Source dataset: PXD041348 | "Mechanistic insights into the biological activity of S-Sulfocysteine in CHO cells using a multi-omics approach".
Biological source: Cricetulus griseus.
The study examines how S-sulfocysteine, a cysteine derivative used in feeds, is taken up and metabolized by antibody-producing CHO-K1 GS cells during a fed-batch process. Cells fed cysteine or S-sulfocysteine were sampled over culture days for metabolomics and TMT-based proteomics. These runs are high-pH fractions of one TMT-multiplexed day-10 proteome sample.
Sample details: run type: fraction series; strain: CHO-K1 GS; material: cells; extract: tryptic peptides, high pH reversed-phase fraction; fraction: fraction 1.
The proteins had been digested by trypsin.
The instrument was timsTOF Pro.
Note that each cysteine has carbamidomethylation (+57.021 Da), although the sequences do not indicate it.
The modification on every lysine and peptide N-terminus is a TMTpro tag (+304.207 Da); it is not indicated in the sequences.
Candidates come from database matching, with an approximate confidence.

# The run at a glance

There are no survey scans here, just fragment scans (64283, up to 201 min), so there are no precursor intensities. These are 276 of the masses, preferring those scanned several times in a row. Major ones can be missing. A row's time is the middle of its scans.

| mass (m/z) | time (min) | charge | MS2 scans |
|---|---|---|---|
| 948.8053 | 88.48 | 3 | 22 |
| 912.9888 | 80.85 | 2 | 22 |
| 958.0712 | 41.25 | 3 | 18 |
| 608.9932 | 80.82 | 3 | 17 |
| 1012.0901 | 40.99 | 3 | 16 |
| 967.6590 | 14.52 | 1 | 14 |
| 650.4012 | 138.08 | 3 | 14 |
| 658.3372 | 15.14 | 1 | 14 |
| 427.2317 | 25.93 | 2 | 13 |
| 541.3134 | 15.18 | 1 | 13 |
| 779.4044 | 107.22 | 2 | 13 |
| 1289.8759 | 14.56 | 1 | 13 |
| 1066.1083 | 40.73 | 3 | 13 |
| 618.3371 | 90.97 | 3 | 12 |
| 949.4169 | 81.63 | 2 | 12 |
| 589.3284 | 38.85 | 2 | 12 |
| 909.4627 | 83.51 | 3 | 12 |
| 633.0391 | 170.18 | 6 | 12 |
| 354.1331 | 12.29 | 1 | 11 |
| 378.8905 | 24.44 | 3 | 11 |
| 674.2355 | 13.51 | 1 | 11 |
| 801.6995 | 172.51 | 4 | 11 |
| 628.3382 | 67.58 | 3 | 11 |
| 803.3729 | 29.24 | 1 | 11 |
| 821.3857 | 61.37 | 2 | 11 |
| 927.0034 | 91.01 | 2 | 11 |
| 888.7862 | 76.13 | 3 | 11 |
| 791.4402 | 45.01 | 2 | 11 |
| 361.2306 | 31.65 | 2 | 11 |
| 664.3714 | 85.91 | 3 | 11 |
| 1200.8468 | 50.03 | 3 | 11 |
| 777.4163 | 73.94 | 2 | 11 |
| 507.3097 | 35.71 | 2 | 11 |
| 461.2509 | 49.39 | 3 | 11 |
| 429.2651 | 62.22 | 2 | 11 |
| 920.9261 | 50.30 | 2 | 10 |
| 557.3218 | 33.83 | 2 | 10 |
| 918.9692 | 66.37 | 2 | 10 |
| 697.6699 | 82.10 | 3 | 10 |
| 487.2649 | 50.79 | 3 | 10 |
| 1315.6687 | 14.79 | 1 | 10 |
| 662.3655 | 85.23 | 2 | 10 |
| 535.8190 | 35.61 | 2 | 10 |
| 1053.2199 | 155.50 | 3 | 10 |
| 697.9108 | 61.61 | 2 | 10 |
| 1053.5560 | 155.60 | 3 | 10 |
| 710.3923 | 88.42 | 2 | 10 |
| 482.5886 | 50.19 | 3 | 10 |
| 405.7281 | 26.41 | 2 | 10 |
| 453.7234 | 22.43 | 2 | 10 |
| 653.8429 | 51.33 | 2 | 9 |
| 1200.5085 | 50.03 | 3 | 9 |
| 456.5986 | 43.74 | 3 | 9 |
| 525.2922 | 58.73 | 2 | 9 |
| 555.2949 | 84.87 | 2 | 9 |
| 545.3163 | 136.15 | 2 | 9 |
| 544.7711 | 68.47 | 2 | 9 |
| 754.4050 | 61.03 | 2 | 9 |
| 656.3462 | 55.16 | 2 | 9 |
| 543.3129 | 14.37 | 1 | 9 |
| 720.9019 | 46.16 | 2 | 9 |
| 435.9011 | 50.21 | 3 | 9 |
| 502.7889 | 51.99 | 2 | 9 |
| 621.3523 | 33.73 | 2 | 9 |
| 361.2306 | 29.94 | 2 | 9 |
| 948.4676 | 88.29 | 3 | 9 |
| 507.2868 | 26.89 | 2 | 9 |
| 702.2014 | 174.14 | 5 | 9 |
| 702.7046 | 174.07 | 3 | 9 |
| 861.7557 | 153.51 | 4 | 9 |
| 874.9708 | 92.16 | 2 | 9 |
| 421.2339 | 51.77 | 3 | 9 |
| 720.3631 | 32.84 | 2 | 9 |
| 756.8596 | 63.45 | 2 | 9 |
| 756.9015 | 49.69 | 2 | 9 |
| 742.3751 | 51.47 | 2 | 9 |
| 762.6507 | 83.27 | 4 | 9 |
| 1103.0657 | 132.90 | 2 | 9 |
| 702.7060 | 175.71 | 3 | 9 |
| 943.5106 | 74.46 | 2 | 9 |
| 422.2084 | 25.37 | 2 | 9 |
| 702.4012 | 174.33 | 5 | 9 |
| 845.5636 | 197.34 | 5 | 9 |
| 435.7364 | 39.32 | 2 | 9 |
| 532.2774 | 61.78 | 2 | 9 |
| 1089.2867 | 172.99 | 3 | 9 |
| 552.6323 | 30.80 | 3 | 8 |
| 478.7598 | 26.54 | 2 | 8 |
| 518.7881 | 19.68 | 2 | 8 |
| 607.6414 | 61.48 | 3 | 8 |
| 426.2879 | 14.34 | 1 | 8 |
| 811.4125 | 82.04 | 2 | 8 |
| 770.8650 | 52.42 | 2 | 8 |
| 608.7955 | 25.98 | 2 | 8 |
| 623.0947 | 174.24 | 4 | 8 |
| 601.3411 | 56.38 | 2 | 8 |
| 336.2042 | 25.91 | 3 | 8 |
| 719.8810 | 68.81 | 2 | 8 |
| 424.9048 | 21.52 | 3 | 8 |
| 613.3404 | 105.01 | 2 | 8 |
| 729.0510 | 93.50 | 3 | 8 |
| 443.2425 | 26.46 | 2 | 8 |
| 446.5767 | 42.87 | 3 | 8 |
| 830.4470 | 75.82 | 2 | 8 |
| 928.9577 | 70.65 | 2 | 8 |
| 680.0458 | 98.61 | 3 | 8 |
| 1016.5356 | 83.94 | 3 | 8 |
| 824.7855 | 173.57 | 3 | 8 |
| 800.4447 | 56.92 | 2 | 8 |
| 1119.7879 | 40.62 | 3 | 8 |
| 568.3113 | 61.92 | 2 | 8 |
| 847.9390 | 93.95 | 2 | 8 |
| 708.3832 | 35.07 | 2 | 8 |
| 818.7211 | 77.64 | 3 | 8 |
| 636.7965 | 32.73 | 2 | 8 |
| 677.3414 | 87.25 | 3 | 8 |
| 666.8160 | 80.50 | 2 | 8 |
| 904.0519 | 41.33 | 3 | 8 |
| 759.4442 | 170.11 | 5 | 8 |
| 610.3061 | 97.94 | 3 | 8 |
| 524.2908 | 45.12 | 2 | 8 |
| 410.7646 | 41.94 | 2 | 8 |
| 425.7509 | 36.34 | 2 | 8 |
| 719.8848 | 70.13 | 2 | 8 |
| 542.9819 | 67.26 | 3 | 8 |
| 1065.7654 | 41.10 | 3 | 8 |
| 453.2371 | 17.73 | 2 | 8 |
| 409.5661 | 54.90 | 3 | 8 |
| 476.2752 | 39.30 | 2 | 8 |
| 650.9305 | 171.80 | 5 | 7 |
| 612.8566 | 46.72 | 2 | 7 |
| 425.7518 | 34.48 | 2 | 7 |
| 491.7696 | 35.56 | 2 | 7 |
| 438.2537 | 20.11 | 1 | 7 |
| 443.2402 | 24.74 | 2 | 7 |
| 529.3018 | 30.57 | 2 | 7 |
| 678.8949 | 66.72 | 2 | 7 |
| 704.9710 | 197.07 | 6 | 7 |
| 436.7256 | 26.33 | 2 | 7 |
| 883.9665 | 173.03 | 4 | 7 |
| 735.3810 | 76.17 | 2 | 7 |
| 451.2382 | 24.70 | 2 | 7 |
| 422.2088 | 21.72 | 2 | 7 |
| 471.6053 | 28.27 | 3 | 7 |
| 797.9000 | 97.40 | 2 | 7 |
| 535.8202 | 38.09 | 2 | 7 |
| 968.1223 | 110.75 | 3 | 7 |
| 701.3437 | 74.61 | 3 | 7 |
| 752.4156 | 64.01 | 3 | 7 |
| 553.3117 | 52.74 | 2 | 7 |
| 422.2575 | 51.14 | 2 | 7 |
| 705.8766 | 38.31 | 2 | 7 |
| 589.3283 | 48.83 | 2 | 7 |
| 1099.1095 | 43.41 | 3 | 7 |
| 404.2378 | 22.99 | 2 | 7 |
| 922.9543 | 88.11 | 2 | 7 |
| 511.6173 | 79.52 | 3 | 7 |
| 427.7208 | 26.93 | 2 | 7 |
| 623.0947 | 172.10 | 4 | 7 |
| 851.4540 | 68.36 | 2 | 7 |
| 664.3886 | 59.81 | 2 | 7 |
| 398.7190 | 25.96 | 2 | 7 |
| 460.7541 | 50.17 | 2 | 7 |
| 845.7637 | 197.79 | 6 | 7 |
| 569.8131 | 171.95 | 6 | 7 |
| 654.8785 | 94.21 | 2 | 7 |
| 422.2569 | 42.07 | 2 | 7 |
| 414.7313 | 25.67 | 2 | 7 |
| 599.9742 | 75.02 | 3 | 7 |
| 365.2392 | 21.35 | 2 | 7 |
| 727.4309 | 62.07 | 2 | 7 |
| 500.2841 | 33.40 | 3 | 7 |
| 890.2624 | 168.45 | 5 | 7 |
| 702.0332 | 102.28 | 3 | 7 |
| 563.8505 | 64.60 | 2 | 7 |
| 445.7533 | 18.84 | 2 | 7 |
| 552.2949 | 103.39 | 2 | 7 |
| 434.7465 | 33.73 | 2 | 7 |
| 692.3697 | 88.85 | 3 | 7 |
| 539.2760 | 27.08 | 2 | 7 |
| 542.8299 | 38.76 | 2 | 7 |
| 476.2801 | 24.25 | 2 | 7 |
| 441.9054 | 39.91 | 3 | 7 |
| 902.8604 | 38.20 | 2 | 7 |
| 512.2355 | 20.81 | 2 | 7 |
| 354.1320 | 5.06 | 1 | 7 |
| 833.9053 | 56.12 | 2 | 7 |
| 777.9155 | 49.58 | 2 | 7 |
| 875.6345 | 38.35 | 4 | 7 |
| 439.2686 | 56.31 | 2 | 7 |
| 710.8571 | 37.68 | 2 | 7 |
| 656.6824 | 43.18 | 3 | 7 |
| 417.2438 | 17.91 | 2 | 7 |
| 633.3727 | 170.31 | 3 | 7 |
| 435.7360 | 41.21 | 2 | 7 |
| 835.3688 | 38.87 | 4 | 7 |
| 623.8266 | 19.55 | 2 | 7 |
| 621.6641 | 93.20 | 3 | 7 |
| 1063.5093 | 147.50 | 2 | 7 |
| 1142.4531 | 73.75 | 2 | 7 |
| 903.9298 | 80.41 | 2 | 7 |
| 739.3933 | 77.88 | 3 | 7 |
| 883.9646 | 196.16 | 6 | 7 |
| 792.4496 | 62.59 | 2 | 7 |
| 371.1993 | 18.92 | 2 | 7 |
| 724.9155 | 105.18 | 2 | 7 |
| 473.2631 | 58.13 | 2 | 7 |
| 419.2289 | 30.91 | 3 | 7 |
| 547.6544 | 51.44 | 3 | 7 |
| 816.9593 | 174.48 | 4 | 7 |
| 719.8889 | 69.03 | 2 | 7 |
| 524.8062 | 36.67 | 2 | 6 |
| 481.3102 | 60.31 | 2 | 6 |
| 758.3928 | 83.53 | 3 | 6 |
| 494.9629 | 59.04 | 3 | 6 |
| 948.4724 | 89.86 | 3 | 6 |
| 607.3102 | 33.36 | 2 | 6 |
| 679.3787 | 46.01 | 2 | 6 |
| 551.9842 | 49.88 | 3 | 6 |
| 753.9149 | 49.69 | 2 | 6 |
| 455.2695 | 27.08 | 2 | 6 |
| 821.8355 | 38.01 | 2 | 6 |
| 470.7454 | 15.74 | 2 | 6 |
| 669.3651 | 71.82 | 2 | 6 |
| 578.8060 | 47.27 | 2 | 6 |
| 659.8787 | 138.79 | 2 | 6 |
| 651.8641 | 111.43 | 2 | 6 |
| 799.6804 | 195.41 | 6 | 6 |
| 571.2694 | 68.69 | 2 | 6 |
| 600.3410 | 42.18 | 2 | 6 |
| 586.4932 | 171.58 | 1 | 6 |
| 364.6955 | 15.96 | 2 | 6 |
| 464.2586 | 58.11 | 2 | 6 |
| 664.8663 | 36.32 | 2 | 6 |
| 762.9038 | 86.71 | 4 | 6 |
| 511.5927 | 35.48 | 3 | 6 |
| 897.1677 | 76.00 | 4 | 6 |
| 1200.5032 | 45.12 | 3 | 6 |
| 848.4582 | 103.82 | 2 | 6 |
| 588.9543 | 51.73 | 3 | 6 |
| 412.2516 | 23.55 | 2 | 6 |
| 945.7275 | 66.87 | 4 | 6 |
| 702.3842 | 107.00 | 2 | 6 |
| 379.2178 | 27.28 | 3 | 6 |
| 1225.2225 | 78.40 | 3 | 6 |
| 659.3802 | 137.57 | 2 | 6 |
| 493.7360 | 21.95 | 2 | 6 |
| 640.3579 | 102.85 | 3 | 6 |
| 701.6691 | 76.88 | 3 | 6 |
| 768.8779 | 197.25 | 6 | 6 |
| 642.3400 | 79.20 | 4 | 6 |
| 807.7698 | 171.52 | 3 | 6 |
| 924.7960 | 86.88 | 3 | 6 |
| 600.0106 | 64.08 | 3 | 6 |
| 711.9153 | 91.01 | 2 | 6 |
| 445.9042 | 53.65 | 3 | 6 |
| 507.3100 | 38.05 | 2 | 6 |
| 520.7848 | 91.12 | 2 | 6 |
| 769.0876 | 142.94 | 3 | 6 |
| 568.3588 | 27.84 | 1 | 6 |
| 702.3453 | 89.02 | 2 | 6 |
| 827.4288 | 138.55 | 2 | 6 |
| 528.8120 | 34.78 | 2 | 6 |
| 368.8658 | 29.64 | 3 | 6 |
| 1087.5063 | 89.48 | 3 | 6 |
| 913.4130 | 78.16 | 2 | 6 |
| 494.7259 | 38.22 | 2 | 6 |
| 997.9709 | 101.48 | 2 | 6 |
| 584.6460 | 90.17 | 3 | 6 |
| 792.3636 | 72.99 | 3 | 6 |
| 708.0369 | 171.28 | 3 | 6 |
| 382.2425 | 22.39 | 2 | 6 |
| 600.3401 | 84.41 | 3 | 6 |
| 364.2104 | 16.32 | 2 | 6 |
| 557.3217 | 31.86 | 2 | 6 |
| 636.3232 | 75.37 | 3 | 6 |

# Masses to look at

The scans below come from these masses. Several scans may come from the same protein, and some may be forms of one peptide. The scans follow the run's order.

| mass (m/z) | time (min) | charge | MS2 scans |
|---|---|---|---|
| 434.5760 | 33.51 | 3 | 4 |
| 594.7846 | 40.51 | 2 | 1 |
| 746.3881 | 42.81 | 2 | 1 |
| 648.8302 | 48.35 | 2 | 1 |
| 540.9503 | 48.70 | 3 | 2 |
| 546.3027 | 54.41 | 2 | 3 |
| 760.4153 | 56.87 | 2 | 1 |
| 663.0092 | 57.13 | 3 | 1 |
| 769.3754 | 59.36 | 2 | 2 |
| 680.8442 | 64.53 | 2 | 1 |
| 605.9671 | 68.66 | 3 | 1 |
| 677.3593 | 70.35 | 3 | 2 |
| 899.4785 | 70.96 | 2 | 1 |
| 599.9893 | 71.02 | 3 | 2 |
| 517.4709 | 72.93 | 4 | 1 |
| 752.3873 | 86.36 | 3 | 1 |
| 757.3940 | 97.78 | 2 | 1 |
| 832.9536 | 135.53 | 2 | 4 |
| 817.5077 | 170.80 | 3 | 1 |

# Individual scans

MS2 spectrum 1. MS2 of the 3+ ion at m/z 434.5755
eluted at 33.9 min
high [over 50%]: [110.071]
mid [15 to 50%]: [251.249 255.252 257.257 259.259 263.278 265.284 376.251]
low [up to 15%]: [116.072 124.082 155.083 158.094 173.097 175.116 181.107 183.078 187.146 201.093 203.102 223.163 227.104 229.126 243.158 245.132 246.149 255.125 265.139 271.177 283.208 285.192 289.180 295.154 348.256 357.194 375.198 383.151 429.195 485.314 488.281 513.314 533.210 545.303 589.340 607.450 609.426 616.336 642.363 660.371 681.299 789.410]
Best candidate: AHEATLEAR, 0.99
Assigned peaks: immonium H (110.07); b1 (376.25); y1-NH3 (158.09); y2-NH3 (229.13); a1 (348.26); y1 (175.12); y5 (589.34); y6 (660.37); b3 (642.36); y3 (375.20); b2 (513.31); b4 2+ (357.19); y4 (488.28); y7 (789.41); a2 (485.31)

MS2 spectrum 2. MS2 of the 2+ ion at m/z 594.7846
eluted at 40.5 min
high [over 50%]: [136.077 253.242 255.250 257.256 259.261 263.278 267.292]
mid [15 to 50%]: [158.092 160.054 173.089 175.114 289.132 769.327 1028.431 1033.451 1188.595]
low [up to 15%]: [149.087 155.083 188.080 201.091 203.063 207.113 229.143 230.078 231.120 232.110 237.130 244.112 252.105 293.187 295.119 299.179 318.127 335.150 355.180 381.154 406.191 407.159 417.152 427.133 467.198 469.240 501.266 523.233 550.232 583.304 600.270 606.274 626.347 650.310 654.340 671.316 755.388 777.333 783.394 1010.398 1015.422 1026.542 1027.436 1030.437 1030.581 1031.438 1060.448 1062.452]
Best candidate: DYAEACR, 0.98
Assigned peaks: immonium Y (136.08); y6 (769.33); y1-NH3 (158.09); b4 (783.39); y3 (406.19); y5-NH3 2+ (295.12); b3 (654.34); y2 (335.15); b2 (583.30); y5 (606.27); y2-NH3 (318.13); a4 (755.39); a3 (626.35)

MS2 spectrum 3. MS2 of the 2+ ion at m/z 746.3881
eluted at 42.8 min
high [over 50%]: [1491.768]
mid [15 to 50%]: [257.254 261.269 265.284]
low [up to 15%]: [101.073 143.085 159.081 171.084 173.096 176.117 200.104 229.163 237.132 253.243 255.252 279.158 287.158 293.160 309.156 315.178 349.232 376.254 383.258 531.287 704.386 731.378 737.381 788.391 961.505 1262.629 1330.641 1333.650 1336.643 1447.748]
Best candidate: AAGAEGAESATPR, 0.90
Assigned peaks: prec-H2O 2+ (737.38); y8 (788.39); b8 (961.51); y5 (531.29); b1 (376.25); y7 (731.38); b5 (704.39)

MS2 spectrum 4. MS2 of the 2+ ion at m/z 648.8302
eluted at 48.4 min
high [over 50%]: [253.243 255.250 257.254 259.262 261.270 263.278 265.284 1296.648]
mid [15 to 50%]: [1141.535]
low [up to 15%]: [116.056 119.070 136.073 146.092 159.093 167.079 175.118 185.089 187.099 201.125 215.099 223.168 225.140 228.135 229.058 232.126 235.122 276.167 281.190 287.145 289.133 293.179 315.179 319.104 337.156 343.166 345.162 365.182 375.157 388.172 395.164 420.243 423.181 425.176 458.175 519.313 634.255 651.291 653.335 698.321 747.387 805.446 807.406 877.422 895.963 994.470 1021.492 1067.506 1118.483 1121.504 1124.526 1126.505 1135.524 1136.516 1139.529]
Best candidate: DVQCVDTR, 0.90
Assigned peaks: y1 (175.12); y2 (276.17); y7 (877.42); b6 (1021.49); b1 (420.24); b2 (519.31); b4 (807.41)

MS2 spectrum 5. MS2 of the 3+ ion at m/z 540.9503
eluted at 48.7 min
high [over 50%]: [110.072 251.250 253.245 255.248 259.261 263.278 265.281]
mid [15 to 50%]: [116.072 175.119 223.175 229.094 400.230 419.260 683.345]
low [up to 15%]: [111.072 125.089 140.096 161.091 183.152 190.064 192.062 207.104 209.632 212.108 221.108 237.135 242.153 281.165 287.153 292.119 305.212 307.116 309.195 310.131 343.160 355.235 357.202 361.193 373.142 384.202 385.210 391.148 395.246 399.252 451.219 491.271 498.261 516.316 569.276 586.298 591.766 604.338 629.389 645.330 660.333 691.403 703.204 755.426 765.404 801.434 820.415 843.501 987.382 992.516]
Best candidate: NPIGDHPADPQR, 0.99
Assigned peaks: immonium H (110.07); y3 (400.23); b1 (419.26); y6 (683.35); y1 (175.12); b5 (801.43); y5 (586.30); b2 (516.32); y5-NH3 (569.28); y7 (820.42); whole tag (305.21); b3 (629.39)

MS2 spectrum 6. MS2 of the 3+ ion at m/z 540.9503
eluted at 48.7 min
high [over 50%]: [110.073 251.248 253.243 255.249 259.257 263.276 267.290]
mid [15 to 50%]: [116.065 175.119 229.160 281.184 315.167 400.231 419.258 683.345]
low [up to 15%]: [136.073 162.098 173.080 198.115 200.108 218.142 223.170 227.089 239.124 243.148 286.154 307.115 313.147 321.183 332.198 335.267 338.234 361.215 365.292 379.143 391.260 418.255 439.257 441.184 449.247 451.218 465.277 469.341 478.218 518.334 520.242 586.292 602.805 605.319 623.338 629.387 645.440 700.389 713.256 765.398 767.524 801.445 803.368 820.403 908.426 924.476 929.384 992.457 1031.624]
Same precursor as scan 5 and at about the same time. Shared peaks include scan 5's b1, b3, b5, y1, y3, y5, y6 and y7.
Best candidate: NPIGDHPADPQR, 0.99
Assigned peaks: immonium H (110.07); y3 (400.23); b1 (419.26); y1 (175.12); y6 (683.35); a1 (391.26); y5 (586.29); b5 (801.45); y7-NH3 (803.37); y7 (820.40); y9 (992.46); y2-NH3 (286.15); b3 (629.39); b9-NH3 2+ (602.81)

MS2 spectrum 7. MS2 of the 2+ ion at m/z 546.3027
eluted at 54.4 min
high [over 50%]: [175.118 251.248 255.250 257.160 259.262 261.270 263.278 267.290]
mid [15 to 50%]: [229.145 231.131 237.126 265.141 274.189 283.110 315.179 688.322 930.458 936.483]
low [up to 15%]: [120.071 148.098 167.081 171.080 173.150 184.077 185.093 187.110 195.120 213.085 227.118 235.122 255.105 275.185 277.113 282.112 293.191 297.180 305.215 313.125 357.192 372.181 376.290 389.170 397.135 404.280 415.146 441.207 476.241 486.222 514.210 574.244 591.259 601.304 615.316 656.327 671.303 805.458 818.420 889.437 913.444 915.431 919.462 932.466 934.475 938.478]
Best candidate: no peptide assigned

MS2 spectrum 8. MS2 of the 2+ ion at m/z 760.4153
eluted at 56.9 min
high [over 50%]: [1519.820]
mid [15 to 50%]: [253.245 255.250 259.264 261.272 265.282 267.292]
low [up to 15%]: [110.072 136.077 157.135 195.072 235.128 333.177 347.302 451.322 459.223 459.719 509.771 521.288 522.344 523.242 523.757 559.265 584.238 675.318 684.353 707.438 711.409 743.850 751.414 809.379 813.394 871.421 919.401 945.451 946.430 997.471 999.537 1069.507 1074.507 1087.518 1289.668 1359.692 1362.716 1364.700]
Best candidate: TDYEGQAK, 0.90
Assigned peaks: prec (1519.82); y6 (999.54); b3 (684.35); immonium Y (136.08); b4 (813.39); y4 (707.44); y1 (451.32); b2 (521.29); prec-H2O 2+ (751.41); b7 (1069.51)

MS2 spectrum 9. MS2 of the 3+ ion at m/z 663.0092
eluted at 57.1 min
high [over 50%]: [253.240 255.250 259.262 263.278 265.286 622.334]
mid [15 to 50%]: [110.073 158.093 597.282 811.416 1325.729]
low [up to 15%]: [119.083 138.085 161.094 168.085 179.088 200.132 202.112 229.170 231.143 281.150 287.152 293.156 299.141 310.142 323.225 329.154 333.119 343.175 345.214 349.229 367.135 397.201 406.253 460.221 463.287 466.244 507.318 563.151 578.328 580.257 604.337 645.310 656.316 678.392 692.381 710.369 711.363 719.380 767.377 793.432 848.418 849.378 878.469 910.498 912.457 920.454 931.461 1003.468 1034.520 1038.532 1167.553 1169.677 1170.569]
Best candidate: TTDPETQVTLHNNGR, 0.99
Assigned peaks: b3 (622.33); immonium H (110.07); y7 (811.42); y1-NH3 (158.09); y5 (597.28); y5 2+ (299.14); y6 (710.37); b5 (848.42); y8 (910.50); y3-NH3 (329.15); b1 (406.25); y7-H2O 2+ (397.20); y5-NH3 (580.26); b6-H2O (931.46); b2 (507.32); b4 (719.38); y9 (1038.53); y4 (460.22); b3-H2O (604.34)

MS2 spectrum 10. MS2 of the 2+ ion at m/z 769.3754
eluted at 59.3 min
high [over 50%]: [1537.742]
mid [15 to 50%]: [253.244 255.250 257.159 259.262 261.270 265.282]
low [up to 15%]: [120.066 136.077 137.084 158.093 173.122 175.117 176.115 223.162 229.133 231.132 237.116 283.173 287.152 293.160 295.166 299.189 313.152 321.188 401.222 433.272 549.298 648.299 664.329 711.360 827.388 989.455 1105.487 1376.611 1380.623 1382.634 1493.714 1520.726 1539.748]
Best candidate: QYDYDSSTVR, 0.99
Assigned peaks: prec (1537.74); y2-NH3 (257.16); immonium Y (136.08); y1 (175.12); y5 (549.30); y7 (827.39); y1-NH3 (158.09); b3 (711.36); b1 (433.27); b5 (989.46); y6 (664.33); y9 (1105.49)

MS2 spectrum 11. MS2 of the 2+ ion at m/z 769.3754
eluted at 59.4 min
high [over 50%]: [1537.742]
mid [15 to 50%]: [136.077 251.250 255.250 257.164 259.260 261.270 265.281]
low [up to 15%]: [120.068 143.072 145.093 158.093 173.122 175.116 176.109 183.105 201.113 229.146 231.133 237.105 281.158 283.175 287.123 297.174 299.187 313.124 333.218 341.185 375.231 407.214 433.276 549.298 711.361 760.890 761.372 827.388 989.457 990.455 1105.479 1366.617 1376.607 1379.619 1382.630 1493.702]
The same precursor as scan 10 and at about the same time. Recurring here: scan 10's b1, b3, b5, y1, y5, y7 and y9.
Best candidate: QYDYDSSTVR, 0.99
Assigned peaks: prec (1537.74); y2-NH3 (257.16); immonium Y (136.08); y1 (175.12); y7 (827.39); y5 (549.30); b3 (711.36); y1-NH3 (158.09); y9 (1105.48); b5 (989.46); b1 (433.28); y3 (375.23)

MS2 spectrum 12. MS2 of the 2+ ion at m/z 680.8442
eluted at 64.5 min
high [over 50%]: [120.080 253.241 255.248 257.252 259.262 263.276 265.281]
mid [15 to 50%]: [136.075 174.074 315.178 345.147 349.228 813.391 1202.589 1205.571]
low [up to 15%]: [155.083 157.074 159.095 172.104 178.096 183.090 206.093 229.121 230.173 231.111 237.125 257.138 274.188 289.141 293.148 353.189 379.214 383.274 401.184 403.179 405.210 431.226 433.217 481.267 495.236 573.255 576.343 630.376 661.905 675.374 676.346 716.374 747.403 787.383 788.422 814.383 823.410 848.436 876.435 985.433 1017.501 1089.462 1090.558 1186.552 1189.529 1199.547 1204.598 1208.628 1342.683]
Best candidate: AGDQAEFYR, 0.60
Assigned peaks: immonium F (120.08); immonium Y (136.08); y6 (813.39); b8 (1186.55); b4 (676.35); b5 (747.40); b6 (876.44); a6 (848.44); y8 (985.43)

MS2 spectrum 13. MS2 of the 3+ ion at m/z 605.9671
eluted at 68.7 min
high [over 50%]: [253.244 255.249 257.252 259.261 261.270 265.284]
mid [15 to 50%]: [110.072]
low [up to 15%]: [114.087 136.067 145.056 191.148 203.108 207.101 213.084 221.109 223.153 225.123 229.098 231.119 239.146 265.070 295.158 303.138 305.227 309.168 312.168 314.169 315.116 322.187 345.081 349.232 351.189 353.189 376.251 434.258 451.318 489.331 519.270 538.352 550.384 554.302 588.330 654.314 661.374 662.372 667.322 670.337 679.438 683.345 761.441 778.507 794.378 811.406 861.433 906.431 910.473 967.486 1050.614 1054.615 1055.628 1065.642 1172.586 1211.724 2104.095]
Best candidate: APDTCGVQELEHR, 0.90
Assigned peaks: immonium H (110.07); b3 (588.33); b1 (376.25); y6 (811.41); y5 (683.35); b6 (906.43); y7 (910.47); y4 (554.30); y6-NH3 (794.38); y8 (967.49)

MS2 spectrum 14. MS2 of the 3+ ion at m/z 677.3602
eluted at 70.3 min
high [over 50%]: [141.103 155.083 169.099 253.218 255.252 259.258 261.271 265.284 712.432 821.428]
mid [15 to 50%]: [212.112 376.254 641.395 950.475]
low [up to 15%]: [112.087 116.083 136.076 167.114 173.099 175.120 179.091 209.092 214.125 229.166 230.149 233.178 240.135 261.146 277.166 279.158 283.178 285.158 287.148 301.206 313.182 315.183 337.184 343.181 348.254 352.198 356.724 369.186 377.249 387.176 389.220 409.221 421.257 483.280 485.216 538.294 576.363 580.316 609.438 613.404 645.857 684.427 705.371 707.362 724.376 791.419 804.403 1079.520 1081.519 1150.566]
Best candidate: APPAAPAAEEPGSPGGPPR, 0.99
Assigned peaks: y9 (821.43); b5 (712.43); b1 (376.25); b4 (641.40); y10 (950.48); y6 (580.32); y1 (175.12); y8 (724.38); y12 (1150.57); a1 (348.25); a4 (613.40); int(PAA) (240.14); y9-NH3 (804.40); immonium R-NH3 (112.09); y11 (1079.52); y4-NH3 (409.22); y3-NH3 (352.20)

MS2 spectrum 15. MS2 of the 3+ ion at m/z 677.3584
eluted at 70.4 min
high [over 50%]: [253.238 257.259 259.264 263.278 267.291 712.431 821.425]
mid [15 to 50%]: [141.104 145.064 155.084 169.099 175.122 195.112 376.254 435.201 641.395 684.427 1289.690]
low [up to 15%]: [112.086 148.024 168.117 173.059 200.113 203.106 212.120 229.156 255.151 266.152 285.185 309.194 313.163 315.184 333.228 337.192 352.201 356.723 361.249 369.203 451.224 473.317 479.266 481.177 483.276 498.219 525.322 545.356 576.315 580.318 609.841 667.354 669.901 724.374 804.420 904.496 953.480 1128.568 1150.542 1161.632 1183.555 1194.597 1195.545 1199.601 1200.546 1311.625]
The same precursor as scan 14 and at about the same time. Recurring here: that scan's b1, b4, b5, y1, y6, y8, y9 and y12.
Best candidate: APPAAPAAEEPGSPGGPPR, 0.99
Assigned peaks: y9 (821.43); b5 (712.43); b1 (376.25); y1 (175.12); b4 (641.40); immonium R-NH3 (112.09); y5 (483.28); y3-NH3 (352.20); int(PAAEE) (498.22); y8 (724.37); y7 (667.35); y6 (580.32); y12 (1150.54); int(PPA) (266.15)

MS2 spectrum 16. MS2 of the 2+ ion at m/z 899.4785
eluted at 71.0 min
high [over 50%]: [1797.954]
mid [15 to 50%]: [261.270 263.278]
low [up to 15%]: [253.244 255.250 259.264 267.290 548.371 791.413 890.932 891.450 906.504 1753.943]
Best candidate: EVEETPCTPK, 0.90
Assigned peaks: prec (1797.95); y2 (548.37); y5 (906.50); b4 (791.41)

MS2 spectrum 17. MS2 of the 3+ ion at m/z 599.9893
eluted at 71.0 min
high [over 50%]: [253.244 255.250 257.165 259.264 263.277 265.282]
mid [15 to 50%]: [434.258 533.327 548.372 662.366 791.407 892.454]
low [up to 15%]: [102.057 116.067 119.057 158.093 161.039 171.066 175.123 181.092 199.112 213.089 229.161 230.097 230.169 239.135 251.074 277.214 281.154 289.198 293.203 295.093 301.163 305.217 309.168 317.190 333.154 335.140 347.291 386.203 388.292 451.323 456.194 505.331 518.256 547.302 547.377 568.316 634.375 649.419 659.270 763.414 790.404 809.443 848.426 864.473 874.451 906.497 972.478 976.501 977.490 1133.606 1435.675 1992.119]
Same neutral mass as scan 16, at another charge and at about the same time. The peaks in common include scan 16's b4, y2 and y5.
Best candidate: EVEETPCTPK, 0.99
Assigned peaks: y2 (548.37); b3 (662.37); b4 (791.41); b2 (533.33); b5 (892.45); b1 (434.26); y1 (451.32); y3 (649.42); y4 (809.44); a4 (763.41); a2 (505.33); a3 (634.38); y5 (906.50); b5-H2O (874.45)

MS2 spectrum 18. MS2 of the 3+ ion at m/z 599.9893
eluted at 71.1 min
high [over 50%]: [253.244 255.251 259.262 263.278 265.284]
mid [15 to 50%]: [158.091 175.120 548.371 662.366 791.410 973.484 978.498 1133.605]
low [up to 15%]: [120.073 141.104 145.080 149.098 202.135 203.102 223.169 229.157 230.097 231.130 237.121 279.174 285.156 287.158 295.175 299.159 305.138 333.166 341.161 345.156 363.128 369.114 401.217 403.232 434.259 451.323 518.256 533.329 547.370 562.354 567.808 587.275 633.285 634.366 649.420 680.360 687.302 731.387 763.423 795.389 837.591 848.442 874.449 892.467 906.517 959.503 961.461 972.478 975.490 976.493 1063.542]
The same precursor as scan 17 and at about the same time. The peaks in common include scan 17's b2, b3, b4, b5, y1, y2, y3 and y5.
Best candidate: EVEETPCTPK, 0.90
Assigned peaks: b4 (791.41); b3 (662.37); y2 (548.37); b2 (533.33); y1 (451.32); b1 (434.26); a4 (763.42); b5 (892.47); y3 (649.42); a3 (634.37); y5 (906.52); b5-H2O (874.45)

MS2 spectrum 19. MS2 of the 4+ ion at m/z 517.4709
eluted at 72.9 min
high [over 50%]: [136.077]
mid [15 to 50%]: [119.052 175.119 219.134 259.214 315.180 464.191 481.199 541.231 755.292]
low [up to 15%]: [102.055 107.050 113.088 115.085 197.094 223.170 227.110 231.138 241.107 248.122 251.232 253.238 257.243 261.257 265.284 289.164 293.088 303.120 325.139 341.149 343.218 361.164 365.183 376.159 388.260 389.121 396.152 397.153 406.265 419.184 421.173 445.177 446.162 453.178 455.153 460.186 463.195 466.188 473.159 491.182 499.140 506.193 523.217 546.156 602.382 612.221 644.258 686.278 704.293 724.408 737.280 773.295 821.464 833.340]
Best candidate: no reliable match

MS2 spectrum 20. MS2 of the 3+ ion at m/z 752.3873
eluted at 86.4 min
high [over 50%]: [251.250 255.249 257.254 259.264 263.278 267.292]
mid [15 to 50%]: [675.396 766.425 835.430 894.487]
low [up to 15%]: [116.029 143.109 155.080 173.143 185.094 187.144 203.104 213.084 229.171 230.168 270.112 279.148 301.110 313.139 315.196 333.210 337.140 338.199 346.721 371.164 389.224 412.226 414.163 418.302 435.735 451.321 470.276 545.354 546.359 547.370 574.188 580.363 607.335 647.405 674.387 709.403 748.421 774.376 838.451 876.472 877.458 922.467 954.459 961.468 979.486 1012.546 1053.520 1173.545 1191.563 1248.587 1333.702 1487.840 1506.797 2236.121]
Best candidate: LQECSGPDGLQGEEK, 0.99
Assigned peaks: y4 (766.43); b3 (675.40); y5 (894.49); b4 (835.43); b5 (922.47); b2 (546.36); y2 (580.36); y5-NH3 (877.46); y3 (709.40); b6 (979.49); b1 (418.30); y1 (451.32); b6-H2O (961.47); a3 (647.41); y4-H2O (748.42); b8 (1191.56); y5-H2O (876.47); b8-H2O (1173.55); b9 (1248.59); y10 (1333.70)

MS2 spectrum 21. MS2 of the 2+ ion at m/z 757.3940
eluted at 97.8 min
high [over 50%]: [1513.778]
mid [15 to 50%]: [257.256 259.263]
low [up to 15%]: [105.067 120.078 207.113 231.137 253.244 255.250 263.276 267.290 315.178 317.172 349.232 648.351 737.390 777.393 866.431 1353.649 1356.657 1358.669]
Best candidate: EVDELSQSFR, 0.60
Assigned peaks: prec (1513.78); immonium F (120.08); y7 (866.43); b3 (648.35); b4 (777.39); y6 (737.39)

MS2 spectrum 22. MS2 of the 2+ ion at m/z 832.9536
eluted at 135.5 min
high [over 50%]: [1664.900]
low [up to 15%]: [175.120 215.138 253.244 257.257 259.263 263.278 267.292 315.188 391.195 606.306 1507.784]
Best candidate: EGDVLTLLESER, 0.90
Assigned peaks: prec (1664.90); y1 (175.12); b3 (606.31); y3 (391.20)

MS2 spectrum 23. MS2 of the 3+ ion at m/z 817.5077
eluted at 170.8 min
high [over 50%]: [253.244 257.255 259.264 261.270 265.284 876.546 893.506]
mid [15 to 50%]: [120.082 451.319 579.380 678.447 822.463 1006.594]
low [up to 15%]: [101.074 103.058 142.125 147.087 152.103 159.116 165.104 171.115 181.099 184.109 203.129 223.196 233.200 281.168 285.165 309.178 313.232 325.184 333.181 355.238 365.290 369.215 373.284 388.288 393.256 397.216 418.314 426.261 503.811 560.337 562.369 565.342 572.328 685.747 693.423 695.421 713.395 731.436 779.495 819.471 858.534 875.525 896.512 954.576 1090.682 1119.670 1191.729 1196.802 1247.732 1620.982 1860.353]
Best candidate: IFQEALIQITLPTVQK, 0.90
Assigned peaks: b5 (893.51); y5 (876.55); b4 (822.46); b6 (1006.59); immonium F (120.08); y2 (579.38); y3 (678.45); y1 (451.32); b3 (693.42); b7 (1119.67); y4 (779.50); y5-H2O (858.53); y7 (1090.68); b8 (1247.73)

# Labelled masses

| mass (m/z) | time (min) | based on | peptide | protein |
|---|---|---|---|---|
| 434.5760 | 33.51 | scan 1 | AHEATLEAR | Erc1 |
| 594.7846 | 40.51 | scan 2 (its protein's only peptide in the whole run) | DYAEACR | Timm29 (rests on one peptide) |
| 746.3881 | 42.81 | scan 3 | AAGAEGAESATPR | Uncharacterized protein KIAA1522 homolog isoform X2 (A0A9J7FCF9) |
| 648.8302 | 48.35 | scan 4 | DVQCVDTR | Adamts7 |
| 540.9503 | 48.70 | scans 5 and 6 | NPIGDHPADPQR | Tumor necrosis factor receptor superfamily member 10B (G3GUY9) |
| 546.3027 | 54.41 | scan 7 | not assigned | - |
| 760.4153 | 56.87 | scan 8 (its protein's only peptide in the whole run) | TDYEGQAK | Agk (rests on one peptide) |
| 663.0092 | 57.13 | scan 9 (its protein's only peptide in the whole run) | TTDPETQVTLHNNGR | PDGFRa (rests on one peptide) |
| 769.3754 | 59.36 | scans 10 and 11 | QYDYDSSTVR | Niban1 |
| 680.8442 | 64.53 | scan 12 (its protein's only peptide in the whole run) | AGDQAEFYR (uncertain) | Oxa1l, if the peptide is right (rests on one peptide) |
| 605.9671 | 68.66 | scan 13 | APDTCGVQELEHR | Adamts7 |
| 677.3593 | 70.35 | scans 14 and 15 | APPAAPAAEEPGSPGGPPR | Uncharacterized protein KIAA1522 homolog isoform X2 (A0A9J7FCF9) |
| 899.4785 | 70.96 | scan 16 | EVEETPCTPK | Tumor necrosis factor receptor superfamily member 10B (G3GUY9) |
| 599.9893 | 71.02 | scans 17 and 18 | EVEETPCTPK | Tumor necrosis factor receptor superfamily member 10B (G3GUY9) |
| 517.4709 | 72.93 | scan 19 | not assigned | - |
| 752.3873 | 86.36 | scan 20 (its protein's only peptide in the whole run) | LQECSGPDGLQGEEK | Dnaaf2 (rests on one peptide) |
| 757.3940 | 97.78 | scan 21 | EVDELSQSFR (uncertain) | Niban1, if the peptide is right |
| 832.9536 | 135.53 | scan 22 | EGDVLTLLESER | Rps28 |
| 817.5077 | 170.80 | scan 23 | IFQEALIQITLPTVQK | Niban1 |

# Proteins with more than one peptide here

- Scans 3, 14 and 15: 2 peptides of Uncharacterized protein KIAA1522 homolog isoform X2 (Kiaa1522, A0A9J7FCF9). These scans cover residues 5-23 and 47-59 of its 1081 residues.
- Scans 4 and 13: 2 peptides of A disintegrin and metalloproteinase with thrombospondin motifs 7 (Adamts7, A0A8C2M328). These scans cover residues 191-203 and 1456-1463 of its 1662 residues.
- Scans 5, 6, 16, 17 and 18: 2 peptides of Tumor necrosis factor receptor superfamily member 10B (I79_001515, G3GUY9). These scans cover residues 57-68 and 160-169 of its 320 residues.
- Scans 10, 11 and 23: 2 peptides of Niban apoptosis regulator 1 (Niban1, G3H9S0). These scans cover residues 482-491 and 494-509 of its 930 residues. Scan 21 may belong here too.